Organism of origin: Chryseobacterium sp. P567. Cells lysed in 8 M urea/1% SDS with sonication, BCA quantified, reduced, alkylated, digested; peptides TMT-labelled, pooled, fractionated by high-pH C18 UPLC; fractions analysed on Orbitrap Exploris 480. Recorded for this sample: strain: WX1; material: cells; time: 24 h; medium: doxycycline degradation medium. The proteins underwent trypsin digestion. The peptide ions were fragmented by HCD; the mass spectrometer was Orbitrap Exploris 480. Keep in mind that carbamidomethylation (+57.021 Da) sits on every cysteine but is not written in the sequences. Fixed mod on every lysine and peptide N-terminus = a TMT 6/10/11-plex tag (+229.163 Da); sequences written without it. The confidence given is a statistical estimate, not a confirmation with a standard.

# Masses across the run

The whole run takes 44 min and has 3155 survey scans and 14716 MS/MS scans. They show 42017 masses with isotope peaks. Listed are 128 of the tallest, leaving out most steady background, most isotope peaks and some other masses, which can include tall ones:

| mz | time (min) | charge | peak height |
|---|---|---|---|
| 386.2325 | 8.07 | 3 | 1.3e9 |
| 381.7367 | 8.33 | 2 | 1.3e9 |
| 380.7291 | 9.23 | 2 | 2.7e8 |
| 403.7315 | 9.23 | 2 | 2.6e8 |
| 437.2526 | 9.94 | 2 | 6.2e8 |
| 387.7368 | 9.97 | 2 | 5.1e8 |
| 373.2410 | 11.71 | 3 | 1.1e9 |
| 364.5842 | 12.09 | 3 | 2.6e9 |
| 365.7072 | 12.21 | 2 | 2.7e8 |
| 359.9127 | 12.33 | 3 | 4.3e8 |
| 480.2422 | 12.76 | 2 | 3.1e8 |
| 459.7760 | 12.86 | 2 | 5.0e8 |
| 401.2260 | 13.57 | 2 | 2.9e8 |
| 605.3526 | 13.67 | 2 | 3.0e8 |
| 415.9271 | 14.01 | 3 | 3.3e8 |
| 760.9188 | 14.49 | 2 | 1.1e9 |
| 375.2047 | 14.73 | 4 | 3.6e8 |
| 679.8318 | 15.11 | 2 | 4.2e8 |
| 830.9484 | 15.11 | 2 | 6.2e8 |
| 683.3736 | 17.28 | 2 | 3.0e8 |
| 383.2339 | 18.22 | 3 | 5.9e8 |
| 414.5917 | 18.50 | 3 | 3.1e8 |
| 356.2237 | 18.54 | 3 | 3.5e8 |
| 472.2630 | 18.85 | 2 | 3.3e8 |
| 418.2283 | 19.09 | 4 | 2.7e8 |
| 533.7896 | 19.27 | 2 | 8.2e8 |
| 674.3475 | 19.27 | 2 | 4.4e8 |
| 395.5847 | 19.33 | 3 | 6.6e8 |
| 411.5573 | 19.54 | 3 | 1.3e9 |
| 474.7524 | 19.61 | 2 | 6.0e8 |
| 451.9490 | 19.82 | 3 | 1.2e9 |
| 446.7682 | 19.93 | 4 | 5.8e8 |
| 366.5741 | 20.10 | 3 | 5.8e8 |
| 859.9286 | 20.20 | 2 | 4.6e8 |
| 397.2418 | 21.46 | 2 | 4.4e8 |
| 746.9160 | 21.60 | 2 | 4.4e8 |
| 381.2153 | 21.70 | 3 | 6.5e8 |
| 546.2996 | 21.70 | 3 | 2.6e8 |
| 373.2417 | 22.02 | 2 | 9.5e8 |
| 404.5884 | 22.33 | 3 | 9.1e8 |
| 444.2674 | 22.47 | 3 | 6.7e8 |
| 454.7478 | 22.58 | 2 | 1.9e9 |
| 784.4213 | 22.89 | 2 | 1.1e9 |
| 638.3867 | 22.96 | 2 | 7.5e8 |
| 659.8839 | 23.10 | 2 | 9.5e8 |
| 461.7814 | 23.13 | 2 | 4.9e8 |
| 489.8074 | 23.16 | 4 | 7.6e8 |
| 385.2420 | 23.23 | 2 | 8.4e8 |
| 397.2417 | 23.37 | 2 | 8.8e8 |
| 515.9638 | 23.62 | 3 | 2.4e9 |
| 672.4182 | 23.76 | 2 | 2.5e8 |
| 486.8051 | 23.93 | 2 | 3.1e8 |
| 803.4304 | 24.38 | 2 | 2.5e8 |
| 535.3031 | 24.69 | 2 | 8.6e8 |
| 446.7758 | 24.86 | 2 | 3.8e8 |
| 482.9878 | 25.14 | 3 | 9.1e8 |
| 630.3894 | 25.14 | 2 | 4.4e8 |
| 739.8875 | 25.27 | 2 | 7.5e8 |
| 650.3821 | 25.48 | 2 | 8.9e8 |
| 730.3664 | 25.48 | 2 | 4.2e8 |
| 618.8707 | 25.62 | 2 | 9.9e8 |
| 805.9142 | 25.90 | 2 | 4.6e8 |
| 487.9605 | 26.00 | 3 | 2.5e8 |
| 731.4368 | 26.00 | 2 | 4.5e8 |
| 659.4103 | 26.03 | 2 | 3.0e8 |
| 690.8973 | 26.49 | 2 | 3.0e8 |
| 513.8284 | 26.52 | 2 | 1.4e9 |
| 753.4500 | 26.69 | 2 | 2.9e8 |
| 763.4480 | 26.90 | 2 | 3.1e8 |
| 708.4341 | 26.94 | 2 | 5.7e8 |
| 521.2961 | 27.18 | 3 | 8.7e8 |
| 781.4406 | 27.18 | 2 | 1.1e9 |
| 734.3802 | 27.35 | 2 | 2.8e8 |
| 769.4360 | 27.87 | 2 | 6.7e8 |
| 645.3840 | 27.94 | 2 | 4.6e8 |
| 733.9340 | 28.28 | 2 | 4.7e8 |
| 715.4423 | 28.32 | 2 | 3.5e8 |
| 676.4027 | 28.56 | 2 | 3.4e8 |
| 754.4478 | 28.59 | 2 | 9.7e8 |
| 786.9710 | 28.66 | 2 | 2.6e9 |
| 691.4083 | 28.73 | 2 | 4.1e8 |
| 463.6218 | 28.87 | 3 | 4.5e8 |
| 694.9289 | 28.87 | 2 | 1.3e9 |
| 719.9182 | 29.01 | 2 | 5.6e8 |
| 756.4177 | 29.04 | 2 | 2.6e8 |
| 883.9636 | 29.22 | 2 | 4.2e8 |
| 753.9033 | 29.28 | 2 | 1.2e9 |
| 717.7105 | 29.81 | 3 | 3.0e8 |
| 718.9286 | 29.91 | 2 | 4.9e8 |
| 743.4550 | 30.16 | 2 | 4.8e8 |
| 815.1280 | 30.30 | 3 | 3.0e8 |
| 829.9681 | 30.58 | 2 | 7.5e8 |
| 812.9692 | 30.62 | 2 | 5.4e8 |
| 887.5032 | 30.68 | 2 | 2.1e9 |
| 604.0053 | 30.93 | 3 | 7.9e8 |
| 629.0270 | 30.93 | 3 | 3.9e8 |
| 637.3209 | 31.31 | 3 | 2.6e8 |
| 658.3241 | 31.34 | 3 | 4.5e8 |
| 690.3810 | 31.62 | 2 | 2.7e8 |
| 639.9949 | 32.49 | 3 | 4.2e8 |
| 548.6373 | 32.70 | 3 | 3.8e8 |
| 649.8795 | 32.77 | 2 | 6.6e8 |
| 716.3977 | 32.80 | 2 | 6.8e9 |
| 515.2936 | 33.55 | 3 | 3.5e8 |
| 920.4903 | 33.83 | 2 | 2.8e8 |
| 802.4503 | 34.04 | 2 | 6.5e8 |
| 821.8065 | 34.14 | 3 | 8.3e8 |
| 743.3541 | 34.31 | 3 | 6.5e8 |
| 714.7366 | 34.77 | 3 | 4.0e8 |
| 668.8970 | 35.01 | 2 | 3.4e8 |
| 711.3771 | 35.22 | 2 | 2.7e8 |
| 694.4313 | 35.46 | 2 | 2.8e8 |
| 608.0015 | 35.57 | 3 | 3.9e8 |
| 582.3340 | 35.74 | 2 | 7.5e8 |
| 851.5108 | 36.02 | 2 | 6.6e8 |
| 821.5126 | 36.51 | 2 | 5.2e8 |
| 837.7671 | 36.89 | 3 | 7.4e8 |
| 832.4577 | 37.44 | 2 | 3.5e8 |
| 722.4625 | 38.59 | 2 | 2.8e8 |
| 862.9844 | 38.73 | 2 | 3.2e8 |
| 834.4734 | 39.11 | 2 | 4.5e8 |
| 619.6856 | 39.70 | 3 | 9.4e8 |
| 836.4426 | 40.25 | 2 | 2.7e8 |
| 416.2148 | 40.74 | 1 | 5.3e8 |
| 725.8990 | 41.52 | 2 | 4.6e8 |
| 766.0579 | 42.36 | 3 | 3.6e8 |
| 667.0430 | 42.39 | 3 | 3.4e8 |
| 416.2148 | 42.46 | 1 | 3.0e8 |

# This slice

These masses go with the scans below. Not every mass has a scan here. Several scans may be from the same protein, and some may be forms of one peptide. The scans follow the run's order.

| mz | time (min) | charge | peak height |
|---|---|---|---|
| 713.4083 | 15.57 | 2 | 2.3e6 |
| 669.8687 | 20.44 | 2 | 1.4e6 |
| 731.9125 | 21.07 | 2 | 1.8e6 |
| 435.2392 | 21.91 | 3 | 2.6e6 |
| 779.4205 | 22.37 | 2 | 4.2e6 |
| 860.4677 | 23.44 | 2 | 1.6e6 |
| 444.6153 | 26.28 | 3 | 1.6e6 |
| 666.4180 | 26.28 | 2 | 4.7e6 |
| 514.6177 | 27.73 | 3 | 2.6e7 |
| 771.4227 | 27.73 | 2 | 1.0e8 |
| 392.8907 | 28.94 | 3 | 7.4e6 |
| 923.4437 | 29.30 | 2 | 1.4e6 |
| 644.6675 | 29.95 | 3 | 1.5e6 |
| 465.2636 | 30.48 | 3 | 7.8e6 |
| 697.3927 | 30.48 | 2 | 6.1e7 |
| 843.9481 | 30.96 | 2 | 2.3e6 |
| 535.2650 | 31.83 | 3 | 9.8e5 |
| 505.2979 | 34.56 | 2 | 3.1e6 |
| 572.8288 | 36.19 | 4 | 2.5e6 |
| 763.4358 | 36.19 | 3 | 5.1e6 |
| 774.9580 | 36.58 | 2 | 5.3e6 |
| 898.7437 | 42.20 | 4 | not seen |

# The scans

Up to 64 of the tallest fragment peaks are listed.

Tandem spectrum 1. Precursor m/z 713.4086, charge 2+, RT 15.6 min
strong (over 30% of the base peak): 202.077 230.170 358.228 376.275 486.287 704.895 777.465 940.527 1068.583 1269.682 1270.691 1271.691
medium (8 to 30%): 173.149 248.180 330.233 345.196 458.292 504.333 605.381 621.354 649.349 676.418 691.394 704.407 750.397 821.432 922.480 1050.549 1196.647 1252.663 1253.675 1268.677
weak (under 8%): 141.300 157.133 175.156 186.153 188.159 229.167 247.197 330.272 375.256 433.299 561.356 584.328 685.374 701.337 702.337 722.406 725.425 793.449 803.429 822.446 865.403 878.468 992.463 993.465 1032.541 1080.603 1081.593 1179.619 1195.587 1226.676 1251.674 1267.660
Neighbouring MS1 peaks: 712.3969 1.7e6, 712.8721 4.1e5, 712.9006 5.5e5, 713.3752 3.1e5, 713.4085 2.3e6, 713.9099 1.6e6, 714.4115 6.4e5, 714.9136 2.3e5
Ion assignments: 376.275 y1, 504.333 y2, 605.381 y3, 676.418 y4, 777.465 y5, 940.527 y6, 1068.583 y7, 358.228 b1, 486.287 b2, 649.349 b3, 750.397 b4, 821.432 b5, 922.480 b6, 1050.549 b7, 803.429 b5-H2O, 330.233 a1, 458.292 a2, 621.354 a3, 722.406 a4, 704.407 prec-H2O^2+, 704.895 prec-NH3^2+, 230.170 whole tag
Putative peptide: QQYTATQK - 0.99
Source protein: TolC family protein (EU348_05805, A0A411DK44, Chryseobacterium indologenes)

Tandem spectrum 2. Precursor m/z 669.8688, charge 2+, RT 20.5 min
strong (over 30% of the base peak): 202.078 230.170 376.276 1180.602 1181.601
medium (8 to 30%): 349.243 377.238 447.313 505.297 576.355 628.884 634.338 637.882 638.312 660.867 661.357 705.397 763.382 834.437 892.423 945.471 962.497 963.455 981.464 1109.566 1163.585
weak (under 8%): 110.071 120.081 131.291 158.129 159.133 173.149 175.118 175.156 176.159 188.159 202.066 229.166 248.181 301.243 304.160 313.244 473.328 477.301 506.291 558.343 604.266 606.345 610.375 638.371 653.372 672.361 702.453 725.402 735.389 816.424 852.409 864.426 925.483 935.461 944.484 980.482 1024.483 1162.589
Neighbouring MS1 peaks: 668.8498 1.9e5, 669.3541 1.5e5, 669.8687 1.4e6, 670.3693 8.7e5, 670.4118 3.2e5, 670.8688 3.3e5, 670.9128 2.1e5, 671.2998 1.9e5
Ion assignments: 376.276 y1, 447.313 y2, 576.355 y3, 705.397 y4, 834.437 y5, 962.497 y6, 377.238 b1, 505.297 b2, 634.338 b3, 763.382 b4, 892.423 b5, 963.455 b6, 558.343 y3-H2O, 816.424 y5-H2O, 944.484 y6-H2O, 945.471 y6-NH3, 349.243 a1, 477.301 a2, 606.345 a3, 735.389 a4, 864.426 a5, 935.461 a6, 660.867 prec-H2O^2+, 661.357 prec-NH3^2+, 120.081 imm F, 230.170 whole tag
Putative peptide: FQEEEAK - 0.99
Source protein: Uncharacterized protein (SAMN05421785_11279, A0A1N7QJ30, Chryseobacterium gambrini)

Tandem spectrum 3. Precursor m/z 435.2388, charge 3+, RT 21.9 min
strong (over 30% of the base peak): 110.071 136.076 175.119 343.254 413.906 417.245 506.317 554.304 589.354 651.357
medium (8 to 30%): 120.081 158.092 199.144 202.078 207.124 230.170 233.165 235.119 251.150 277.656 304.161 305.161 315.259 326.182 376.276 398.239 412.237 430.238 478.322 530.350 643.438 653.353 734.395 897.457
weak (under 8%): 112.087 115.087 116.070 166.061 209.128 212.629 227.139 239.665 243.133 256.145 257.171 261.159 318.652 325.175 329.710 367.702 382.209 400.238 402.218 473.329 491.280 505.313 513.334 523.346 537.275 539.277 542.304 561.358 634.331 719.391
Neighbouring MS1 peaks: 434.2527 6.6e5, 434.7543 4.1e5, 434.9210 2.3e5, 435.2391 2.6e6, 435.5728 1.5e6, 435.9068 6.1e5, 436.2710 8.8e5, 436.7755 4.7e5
Ion assignments: 175.119 y1, 304.161 y2, 417.245 y3, 209.128 y3^2+, 554.304 y4, 277.656 y4^2+, 651.357 y5, 326.182 y5^2+, 343.254 b1, 506.317 b2, 653.353 b3, 158.092 y1-NH3, 537.275 y4-NH3, 634.331 y5-NH3, 734.395 y6-CH4SO, 897.457 y7-CH4SO, 589.354 b3-CH4SO, 315.259 a1, 478.322 a2, 413.906 prec-CH4SO^3+, 207.124 internal PH-CO, 235.119 internal PH, 243.133 internal LE, 251.150 internal HL, 110.071 imm H, 112.087 imm R-NH3, 136.076 imm Y, 230.170 whole tag
Putative peptide: LYM(+15.99)PHLER - 0.99
Source protein: CinA-like protein (EG352_21160, A0AAD0YZR1, Chryseobacterium indologenes)

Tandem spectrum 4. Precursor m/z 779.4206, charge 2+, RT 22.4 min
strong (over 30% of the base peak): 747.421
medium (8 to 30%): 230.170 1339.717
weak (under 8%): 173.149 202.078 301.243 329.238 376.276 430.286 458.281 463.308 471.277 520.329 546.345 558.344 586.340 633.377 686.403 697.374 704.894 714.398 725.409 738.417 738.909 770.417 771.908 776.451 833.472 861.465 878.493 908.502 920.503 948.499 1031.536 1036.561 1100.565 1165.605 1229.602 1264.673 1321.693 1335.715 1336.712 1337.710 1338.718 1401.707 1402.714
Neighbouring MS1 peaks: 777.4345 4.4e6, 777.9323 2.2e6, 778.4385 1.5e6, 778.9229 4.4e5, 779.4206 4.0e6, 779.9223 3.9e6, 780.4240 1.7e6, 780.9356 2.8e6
Ion assignments: 376.276 y1, 463.308 y2, 697.374 y4, 1100.565 y7, 1229.602 y8, 329.238 b1, 458.281 b2, 586.340 b3, 714.398 b4, 861.465 b5, 948.499 b6, 546.345 y3-CH4SO, 633.377 y4-CH4SO, 908.502 y6-CH4SO, 1036.561 y7-CH4SO, 1165.605 y8-CH4SO, 1031.536 b7-CH4SO, 301.243 a1, 430.286 a2, 558.344 a3, 686.403 a4, 833.472 a5, 920.503 a6, 747.421 prec-CH4SO^2+, 770.417 prec-H2O^2+, 230.170 whole tag
Putative peptide: VEQQFSM(+15.99)SK - 0.99
Source protein: DUF2911 domain-containing protein (EU348_07165, A0A411DKR6, Chryseobacterium indologenes)

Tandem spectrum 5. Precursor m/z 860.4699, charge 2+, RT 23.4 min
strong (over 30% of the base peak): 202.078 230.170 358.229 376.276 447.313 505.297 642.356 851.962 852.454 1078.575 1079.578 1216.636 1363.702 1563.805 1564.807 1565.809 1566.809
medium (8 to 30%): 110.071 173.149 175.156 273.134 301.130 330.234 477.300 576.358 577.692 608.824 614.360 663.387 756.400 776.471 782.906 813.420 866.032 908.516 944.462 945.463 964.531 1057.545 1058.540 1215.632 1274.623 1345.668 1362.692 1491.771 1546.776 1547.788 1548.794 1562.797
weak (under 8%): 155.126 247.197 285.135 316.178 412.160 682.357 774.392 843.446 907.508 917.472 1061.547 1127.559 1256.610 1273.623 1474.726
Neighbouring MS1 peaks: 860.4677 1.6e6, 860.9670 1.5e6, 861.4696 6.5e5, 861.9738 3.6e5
Ion assignments: 376.276 y1, 447.313 y2, 576.358 y3, 663.387 y4, 776.471 y5, 907.508 y6, 964.531 y7, 1078.575 y8, 1215.632 y9, 1362.692 y10, 358.229 b1, 505.297 b2, 642.356 b3, 756.400 b4, 813.420 b5, 944.462 b6, 1057.545 b7, 1273.623 b9, 1061.547 y8-NH3, 1345.668 y10-NH3, 1127.559 b8-NH3, 330.234 a1, 477.300 a2, 614.360 a3, 285.135 internal FH, 110.071 imm H, 230.170 whole tag, 945.463 b6 13C, 1079.578 y8 13C
Putative peptide: QFHNGMLSEAK - 0.99
Source protein: TolC family protein (EU348_05805, A0A411DK44, Chryseobacterium indologenes)

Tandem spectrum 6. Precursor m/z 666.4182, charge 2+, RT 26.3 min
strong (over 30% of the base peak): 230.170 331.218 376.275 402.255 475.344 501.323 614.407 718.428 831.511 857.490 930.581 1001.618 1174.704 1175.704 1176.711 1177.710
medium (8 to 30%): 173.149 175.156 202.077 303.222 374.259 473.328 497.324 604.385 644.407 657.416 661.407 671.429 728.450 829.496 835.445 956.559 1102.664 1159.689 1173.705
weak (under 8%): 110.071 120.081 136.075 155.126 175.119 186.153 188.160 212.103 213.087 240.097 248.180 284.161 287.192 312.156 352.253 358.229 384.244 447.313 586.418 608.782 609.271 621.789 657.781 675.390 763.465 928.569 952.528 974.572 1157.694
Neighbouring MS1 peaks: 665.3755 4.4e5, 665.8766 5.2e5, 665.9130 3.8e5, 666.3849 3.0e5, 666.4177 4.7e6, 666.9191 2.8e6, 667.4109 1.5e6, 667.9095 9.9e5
Ion assignments: 376.275 y1, 475.344 y2, 604.385 y3, 661.407 y4, 718.428 y5, 831.511 y6, 930.581 y7, 1001.618 y8, 331.218 b1, 402.255 b2, 501.323 b3, 614.407 b4, 671.429 b5, 728.450 b6, 857.490 b7, 956.559 b8, 384.244 b2-H2O, 303.222 a1, 374.259 a2, 473.328 a3, 829.496 a7, 928.569 a8, 657.416 prec-H2O^2+, 230.170 whole tag
Putative peptide: TAVLGGEVK - 0.99
Source protein: J domain-containing protein (EU348_04165, A0A411DJ72, Chryseobacterium indologenes)

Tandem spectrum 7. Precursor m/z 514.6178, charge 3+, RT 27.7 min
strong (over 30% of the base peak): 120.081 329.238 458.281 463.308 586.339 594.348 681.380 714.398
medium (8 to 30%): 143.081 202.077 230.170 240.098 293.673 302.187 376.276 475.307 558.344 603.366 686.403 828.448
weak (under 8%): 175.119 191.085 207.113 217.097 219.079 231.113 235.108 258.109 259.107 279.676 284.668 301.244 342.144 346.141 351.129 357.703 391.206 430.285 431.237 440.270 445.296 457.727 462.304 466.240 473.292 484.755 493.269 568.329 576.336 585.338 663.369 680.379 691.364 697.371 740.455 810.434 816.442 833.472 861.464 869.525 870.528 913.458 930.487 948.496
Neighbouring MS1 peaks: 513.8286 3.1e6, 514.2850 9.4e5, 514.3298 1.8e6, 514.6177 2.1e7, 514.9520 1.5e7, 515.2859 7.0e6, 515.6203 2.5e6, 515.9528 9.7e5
Relative to scan 4, the neutral mass is about 16.00 Da lighter. Recurring here: scan 4's b1, b2, b3, b4, b5, b6, y1 and y2. Shifted by that mass: scan 4's y4 to 681.380.
Ion assignments: 376.276 y1, 463.308 y2, 594.348 y3, 681.380 y4, 828.448 y5, 329.238 b1, 458.281 b2, 586.339 b3, 714.398 b4, 861.464 b5, 948.496 b6, 445.296 y2-H2O, 576.336 y3-H2O, 663.369 y4-H2O, 810.434 y5-H2O, 440.270 b2-H2O, 568.329 b3-H2O, 697.371 b4-NH3, 930.487 b6-H2O, 301.244 a1, 430.285 a2, 558.344 a3, 686.403 a4, 833.472 a5, 191.085 internal SM-CO, 207.113 internal FS-CO, 217.097 internal FS-H2O, 219.079 internal SM, 235.108 internal FS, 240.098 internal EQ-H2O, 258.109 internal EQ, 120.081 imm F, 230.170 whole tag
Putative peptide: VEQQFSMSK - 0.99
Source protein: DUF2911 domain-containing protein (EU348_07165, A0A411DKR6, Chryseobacterium indologenes)

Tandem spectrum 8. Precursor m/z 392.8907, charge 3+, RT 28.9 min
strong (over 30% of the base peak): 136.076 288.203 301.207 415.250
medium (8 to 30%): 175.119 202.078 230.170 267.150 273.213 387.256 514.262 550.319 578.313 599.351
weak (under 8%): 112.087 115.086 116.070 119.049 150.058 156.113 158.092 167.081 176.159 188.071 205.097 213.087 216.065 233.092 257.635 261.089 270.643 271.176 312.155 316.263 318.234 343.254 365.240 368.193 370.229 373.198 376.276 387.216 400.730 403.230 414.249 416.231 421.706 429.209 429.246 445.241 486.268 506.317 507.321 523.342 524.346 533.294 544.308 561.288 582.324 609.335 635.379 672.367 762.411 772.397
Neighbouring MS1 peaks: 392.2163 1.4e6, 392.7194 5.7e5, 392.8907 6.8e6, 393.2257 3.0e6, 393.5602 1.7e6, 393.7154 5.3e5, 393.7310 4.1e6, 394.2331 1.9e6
Ion assignments: 175.119 y1, 288.203 y2, 403.230 y3, 486.268 y4, 599.351 y5, 762.411 y6, 301.207 b1, 415.250 b2, 578.313 b3, 158.092 y1-NH3, 271.176 y2-NH3, 582.324 y5-NH3, 373.198 y6-NH3^2+, 561.288 b3-NH3, 273.213 a1, 387.256 a2, 550.319 a3, 387.216 prec-NH3^3+, 312.155 internal LT(-18.01)D, 112.087 imm R-NH3, 136.076 imm Y, 230.170 whole tag
Putative peptide: ANYLT(-18.01)DLR - 0.65; or ANYLTD(-18.01)LR - 0.20
Source protein: Large ribosomal subunit protein uL23 (rplW, A0A1N7MV07, Chryseobacterium gambrini)

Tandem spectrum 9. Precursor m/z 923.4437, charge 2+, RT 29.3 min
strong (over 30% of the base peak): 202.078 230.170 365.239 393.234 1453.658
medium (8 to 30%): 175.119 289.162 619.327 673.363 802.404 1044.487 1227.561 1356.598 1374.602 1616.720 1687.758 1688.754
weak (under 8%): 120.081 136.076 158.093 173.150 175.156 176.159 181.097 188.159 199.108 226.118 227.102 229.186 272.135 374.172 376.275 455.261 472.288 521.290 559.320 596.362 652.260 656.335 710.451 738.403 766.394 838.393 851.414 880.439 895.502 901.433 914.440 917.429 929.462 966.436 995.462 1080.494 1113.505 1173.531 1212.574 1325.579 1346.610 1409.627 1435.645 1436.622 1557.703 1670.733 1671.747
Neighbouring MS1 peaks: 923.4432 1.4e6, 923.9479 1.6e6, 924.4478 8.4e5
Ion assignments: 175.119 y1, 472.288 y4, 559.320 y5, 673.363 y6, 802.404 y7, 917.429 y8, 1080.494 y9, 1227.561 y10, 1356.598 y11, 1453.658 y12, 393.234 b1, 619.327 b3, 766.394 b4, 929.462 b5, 1044.487 b6, 1173.531 b7, 1374.602 b9, 158.093 y1-NH3, 455.261 y4-NH3, 656.335 y6-NH3, 1435.645 y12-H2O, 1436.622 y12-NH3, 365.239 a1, 738.403 a4, 1346.610 a9, 914.440 prec-H2O^2+, 181.097 internal PT-H2O, 199.108 internal PT, 227.102 internal PE, 374.172 internal PEF, 652.260 internal PEFYD, 120.081 imm F, 136.076 imm Y, 230.170 whole tag
Putative peptide: YPEFYDENSPTVR - 0.99
Source protein: DNA ligase (ligA, A0A411DR48, Chryseobacterium indologenes)

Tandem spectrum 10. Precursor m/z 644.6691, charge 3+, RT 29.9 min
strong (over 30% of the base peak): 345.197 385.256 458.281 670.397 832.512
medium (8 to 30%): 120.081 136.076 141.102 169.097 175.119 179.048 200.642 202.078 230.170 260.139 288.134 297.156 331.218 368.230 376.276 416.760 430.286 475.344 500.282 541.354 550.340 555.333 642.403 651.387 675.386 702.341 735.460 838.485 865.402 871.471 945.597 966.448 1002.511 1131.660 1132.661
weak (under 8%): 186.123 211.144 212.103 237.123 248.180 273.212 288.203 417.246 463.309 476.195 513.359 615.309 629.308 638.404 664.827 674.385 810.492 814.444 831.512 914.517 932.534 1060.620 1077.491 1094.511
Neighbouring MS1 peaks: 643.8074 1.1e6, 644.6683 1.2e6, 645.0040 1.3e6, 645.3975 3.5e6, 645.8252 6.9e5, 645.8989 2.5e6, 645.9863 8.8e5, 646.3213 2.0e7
Ion assignments: 175.119 y1, 288.203 y2, 385.256 y3, 500.282 y4, 615.309 y5, 702.341 y6, 865.402 y7, 966.448 y8, 1094.511 y9, 331.218 b1, 541.354 b3, 670.397 b4, 838.485 b6, 368.230 y3-NH3, 1077.491 y9-NH3, 513.359 a3, 642.403 a4, 810.492 a6, 297.156 internal PAQ, 136.076 imm Y, 230.170 whole tag
Putative peptide: TPLEPAQTYSDDPLR - 0.99
Source protein: HD domain-containing protein (EU348_04480, A0A411DJA6, Chryseobacterium indologenes)

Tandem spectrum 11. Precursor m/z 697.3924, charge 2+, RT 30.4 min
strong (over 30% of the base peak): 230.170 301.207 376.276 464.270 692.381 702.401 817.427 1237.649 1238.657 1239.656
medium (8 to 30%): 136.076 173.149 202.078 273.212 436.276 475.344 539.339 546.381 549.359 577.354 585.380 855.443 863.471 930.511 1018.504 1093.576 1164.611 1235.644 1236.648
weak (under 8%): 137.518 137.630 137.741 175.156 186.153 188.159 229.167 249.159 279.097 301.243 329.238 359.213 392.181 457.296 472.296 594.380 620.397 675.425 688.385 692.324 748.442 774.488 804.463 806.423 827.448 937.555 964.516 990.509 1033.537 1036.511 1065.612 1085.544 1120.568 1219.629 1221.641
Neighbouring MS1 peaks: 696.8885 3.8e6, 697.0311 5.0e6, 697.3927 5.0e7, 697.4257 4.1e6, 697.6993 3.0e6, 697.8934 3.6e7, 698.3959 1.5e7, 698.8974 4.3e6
Ion assignments: 376.276 y1, 539.339 y2, 702.401 y3, 817.427 y4, 930.511 y5, 1093.576 y6, 301.207 b1, 464.270 b2, 577.354 b3, 692.381 b4, 855.443 b5, 1018.504 b6, 273.212 a1, 436.276 a2, 549.359 a3, 827.448 a5, 990.509 a6, 688.385 prec-H2O^2+, 279.097 internal DY, 392.181 internal YID, 136.076 imm Y, 230.170 whole tag
Putative peptide: AYIDYYK - 0.99
Source protein: J domain-containing protein (EU348_04165, A0A411DJ72, Chryseobacterium indologenes)

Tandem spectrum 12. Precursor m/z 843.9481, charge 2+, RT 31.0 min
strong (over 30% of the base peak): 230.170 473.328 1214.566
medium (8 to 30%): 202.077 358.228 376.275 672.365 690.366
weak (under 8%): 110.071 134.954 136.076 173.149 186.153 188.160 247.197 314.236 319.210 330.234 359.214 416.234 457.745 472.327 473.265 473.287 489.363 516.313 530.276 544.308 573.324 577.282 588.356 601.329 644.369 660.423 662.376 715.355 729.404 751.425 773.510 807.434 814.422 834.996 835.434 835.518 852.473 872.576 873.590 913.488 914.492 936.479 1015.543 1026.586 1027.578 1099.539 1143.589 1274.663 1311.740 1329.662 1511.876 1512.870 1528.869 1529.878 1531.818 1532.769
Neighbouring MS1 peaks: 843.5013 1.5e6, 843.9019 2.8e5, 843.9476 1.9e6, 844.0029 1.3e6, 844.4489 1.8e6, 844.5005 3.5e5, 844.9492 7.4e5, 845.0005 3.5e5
Ion assignments: 376.275 y1, 473.328 y2, 588.356 y3, 751.425 y4, 852.473 y5, 1143.589 y8, 1329.662 y9, 358.228 b1, 544.308 b2, 601.329 b3, 672.365 b4, 835.434 b5, 936.479 b6, 1099.539 b7, 1214.566 b8, 330.234 a1, 516.313 a2, 644.369 a4, 807.434 a5, 136.076 imm Y, 230.170 whole tag
Putative peptide: QWGAYTYDPK - 0.99
Source protein: DUF2911 domain-containing protein (EU348_07165, A0A411DKR6, Chryseobacterium indologenes)

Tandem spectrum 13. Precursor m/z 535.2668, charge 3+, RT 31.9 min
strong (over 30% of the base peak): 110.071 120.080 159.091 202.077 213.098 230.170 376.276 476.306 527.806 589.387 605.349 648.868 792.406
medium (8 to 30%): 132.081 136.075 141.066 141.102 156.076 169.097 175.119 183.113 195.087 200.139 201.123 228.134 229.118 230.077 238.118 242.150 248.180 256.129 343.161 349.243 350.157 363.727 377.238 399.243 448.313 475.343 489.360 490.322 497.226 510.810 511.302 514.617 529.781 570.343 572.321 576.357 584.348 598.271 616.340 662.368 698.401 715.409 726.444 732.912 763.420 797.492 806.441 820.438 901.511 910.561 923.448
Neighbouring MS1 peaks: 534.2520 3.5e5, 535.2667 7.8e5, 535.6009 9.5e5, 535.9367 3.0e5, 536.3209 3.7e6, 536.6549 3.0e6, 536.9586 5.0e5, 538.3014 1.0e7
Ion assignments: 156.076 y1, 213.098 y2, 350.157 y3, 497.226 y4, 598.271 y5, 377.238 b1, 476.306 b2, 605.349 b3, 662.368 b4, 763.420 b5, 820.438 b6, 195.087 y2-H2O, 349.243 a1, 448.313 a2, 110.071 imm H, 120.080 imm F, 159.091 imm W, 230.170 whole tag
Putative peptide: FVEGTGWTFHGH - 0.99
Source protein: HD domain-containing protein (EU348_04480, A0A411DJA6, Chryseobacterium indologenes)

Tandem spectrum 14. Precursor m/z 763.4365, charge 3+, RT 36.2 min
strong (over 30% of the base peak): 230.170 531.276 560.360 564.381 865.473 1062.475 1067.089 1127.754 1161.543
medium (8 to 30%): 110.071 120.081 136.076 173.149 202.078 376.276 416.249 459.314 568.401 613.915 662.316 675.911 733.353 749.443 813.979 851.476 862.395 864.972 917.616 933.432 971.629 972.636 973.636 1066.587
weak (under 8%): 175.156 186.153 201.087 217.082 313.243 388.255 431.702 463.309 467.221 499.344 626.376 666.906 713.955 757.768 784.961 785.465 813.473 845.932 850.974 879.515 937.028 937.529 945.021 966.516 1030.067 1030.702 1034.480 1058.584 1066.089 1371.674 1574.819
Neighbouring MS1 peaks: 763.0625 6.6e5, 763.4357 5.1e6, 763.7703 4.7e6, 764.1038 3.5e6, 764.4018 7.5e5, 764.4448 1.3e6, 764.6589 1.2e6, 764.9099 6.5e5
Ion assignments: 376.276 y1, 463.309 y2, 560.360 y3, 917.616 y4, 459.314 y4^2+, 1030.702 y5, 1127.754 y6, 564.381 y6^2+, 613.915 y7^2+, 713.955 y9^2+, 879.515 y12^2+, 937.028 y13^2+, 416.249 b1, 531.276 b2, 662.316 b3, 733.353 b4, 862.395 b5, 933.432 b6, 1062.475 b7, 1161.543 b8, 1371.674 b10, 864.972 b11^2+, 388.255 a1, 1034.480 a7, 201.087 internal AQ(+0.98), 568.401 internal PLK, 230.170 whole tag, 865.473 b11^2+ 13C, 937.529 y13^2+ 13C
Putative peptide: WDMAQ(+0.98)AEVPLKPSK - 0.99
Source protein: DUF2911 domain-containing protein (EU348_07165, A0A411DKR6, Chryseobacterium indologenes)

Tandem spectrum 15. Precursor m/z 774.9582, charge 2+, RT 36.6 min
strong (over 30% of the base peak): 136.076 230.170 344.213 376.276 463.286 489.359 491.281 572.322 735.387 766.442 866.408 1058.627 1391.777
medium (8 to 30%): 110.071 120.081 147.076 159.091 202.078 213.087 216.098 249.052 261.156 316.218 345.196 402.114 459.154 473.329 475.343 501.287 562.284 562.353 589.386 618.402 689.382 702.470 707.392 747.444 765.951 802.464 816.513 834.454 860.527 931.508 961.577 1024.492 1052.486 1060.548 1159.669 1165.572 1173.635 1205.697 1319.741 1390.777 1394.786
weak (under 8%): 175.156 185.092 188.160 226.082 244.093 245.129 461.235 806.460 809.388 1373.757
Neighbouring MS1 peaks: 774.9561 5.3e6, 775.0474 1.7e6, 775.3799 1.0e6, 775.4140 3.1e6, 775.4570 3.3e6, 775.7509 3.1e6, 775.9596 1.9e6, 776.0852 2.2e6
Ion assignments: 376.276 y1, 489.359 y2, 618.402 y3, 747.444 y4, 860.527 y5, 961.577 y6, 1058.627 y7, 1205.697 y8, 344.213 b1, 491.281 b2, 689.382 b4, 802.464 b5, 931.508 b6, 1060.548 b7, 1173.635 b8, 316.218 a1, 463.286 a2, 765.951 prec-H2O^2+, 766.442 prec-NH3^2+, 245.129 internal FP, 120.081 imm F, 230.170 whole tag
Putative peptide: NFPTIEELK - 0.99
Source protein: DNA ligase (ligA, A0A411DR48, Chryseobacterium indologenes)
Another precursor seems to contribute: FDESTGWITNQNINVK/3 at m/z 775.42, with 475.343 y2, 589.386 y3, 702.470 y4, 809.388 b5, 816.513 y5, 866.408 b6, 1052.486 b7, 1159.669 y8, 1165.572 b8

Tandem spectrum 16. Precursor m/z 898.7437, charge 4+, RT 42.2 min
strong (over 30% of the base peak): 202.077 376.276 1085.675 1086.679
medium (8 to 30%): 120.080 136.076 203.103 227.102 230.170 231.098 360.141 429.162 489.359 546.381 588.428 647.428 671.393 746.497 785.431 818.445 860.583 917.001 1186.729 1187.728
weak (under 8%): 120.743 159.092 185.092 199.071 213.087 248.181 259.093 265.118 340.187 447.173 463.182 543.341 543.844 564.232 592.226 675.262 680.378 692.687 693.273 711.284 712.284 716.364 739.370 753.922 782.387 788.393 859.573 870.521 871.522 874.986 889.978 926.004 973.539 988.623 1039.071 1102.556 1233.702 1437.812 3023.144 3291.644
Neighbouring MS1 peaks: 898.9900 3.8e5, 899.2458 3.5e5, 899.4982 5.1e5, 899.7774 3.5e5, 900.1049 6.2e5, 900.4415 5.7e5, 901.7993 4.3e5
Ion assignments: 376.276 y1, 489.359 y2, 588.428 y3, 753.922 b8^2+, 818.445 b9^2+, 874.986 b10^2+, 1039.071 b13^2+, 917.001 b11-NH3^2+, 973.539 b12-NH3^2+, 120.080 imm F, 159.092 imm W, 230.170 whole tag
Putative peptide: LTDKQEWFEITLNPTDENSGNLVIK - 0.90
Source protein: DUF2911 domain-containing protein (EU348_07165, A0A411DKR6, Chryseobacterium indologenes)

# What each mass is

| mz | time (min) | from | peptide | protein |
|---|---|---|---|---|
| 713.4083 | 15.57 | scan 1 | QQYTATQK | TolC family protein (A0A411DK44) |
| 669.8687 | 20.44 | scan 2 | FQEEEAK | Uncharacterized protein (A0A1N7QJ30) |
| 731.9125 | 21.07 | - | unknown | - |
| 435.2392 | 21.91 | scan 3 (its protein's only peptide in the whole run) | LYM(+15.99)PHLER | CinA-like protein (A0AAD0YZR1) (rests on one peptide) |
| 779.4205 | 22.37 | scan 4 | VEQQFSM(+15.99)SK | DUF2911 domain-containing protein (A0A411DKR6) |
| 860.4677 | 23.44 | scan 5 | QFHNGMLSEAK | TolC family protein (A0A411DK44) |
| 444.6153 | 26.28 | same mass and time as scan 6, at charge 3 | TAVLGGEVK | J domain-containing protein (A0A411DJ72) |
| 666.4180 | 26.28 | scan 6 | TAVLGGEVK | J domain-containing protein (A0A411DJ72) |
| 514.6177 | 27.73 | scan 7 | VEQQFSMSK | DUF2911 domain-containing protein (A0A411DKR6) |
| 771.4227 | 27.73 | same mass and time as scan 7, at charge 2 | VEQQFSMSK | DUF2911 domain-containing protein (A0A411DKR6) |
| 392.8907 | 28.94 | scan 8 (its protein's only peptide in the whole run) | ANYLT(-18.01)DLR (site uncertain) | rplW (rests on one peptide) |
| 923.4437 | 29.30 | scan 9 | YPEFYDENSPTVR | ligA |
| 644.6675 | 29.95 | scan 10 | TPLEPAQTYSDDPLR | HD domain-containing protein (A0A411DJA6) |
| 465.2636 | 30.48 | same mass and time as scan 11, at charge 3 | AYIDYYK | J domain-containing protein (A0A411DJ72) |
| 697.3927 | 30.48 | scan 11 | AYIDYYK | J domain-containing protein (A0A411DJ72) |
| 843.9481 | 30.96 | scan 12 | QWGAYTYDPK | DUF2911 domain-containing protein (A0A411DKR6) |
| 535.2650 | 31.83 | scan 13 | FVEGTGWTFHGH | HD domain-containing protein (A0A411DJA6) |
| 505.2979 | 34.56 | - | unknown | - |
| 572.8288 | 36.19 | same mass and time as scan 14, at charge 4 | WDMAQ(+0.98)AEVPLKPSK | DUF2911 domain-containing protein (A0A411DKR6) |
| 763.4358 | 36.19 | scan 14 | WDMAQ(+0.98)AEVPLKPSK | DUF2911 domain-containing protein (A0A411DKR6) |
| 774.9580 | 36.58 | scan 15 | NFPTIEELK | ligA |
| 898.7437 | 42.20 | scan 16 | LTDKQEWFEITLNPTDENSGNLVIK | DUF2911 domain-containing protein (A0A411DKR6) |

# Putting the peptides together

- Scans 1 and 5: 2 peptides of TolC family protein (EU348_05805, A0A411DK44, Chryseobacterium indologenes). These scans cover residues 341-348 and 352-362 of its 421 residues.
- Scans 4, 7, 12, 14 and 16: 4 peptides of DUF2911 domain-containing protein (EU348_07165, A0A411DKR6, Chryseobacterium indologenes). These scans cover residues 32-40, 115-124 and 137-175 of its 200 residues.
- Scans 6 and 11: 2 peptides of J domain-containing protein (EU348_04165, A0A411DJ72, Chryseobacterium indologenes). These scans cover residues 2-8 and 229-237 of its 304 residues.
- Scans 9 and 15: 2 peptides of DNA ligase (ligA, A0A411DR48, Chryseobacterium indologenes). These scans cover residues 50-62 and 527-535 of its 668 residues.
- Scans 10 and 13: 2 peptides of HD domain-containing protein (EU348_04480, A0A411DJA6, Chryseobacterium indologenes). These scans cover residues 158-172 and 297-308 of its 472 residues.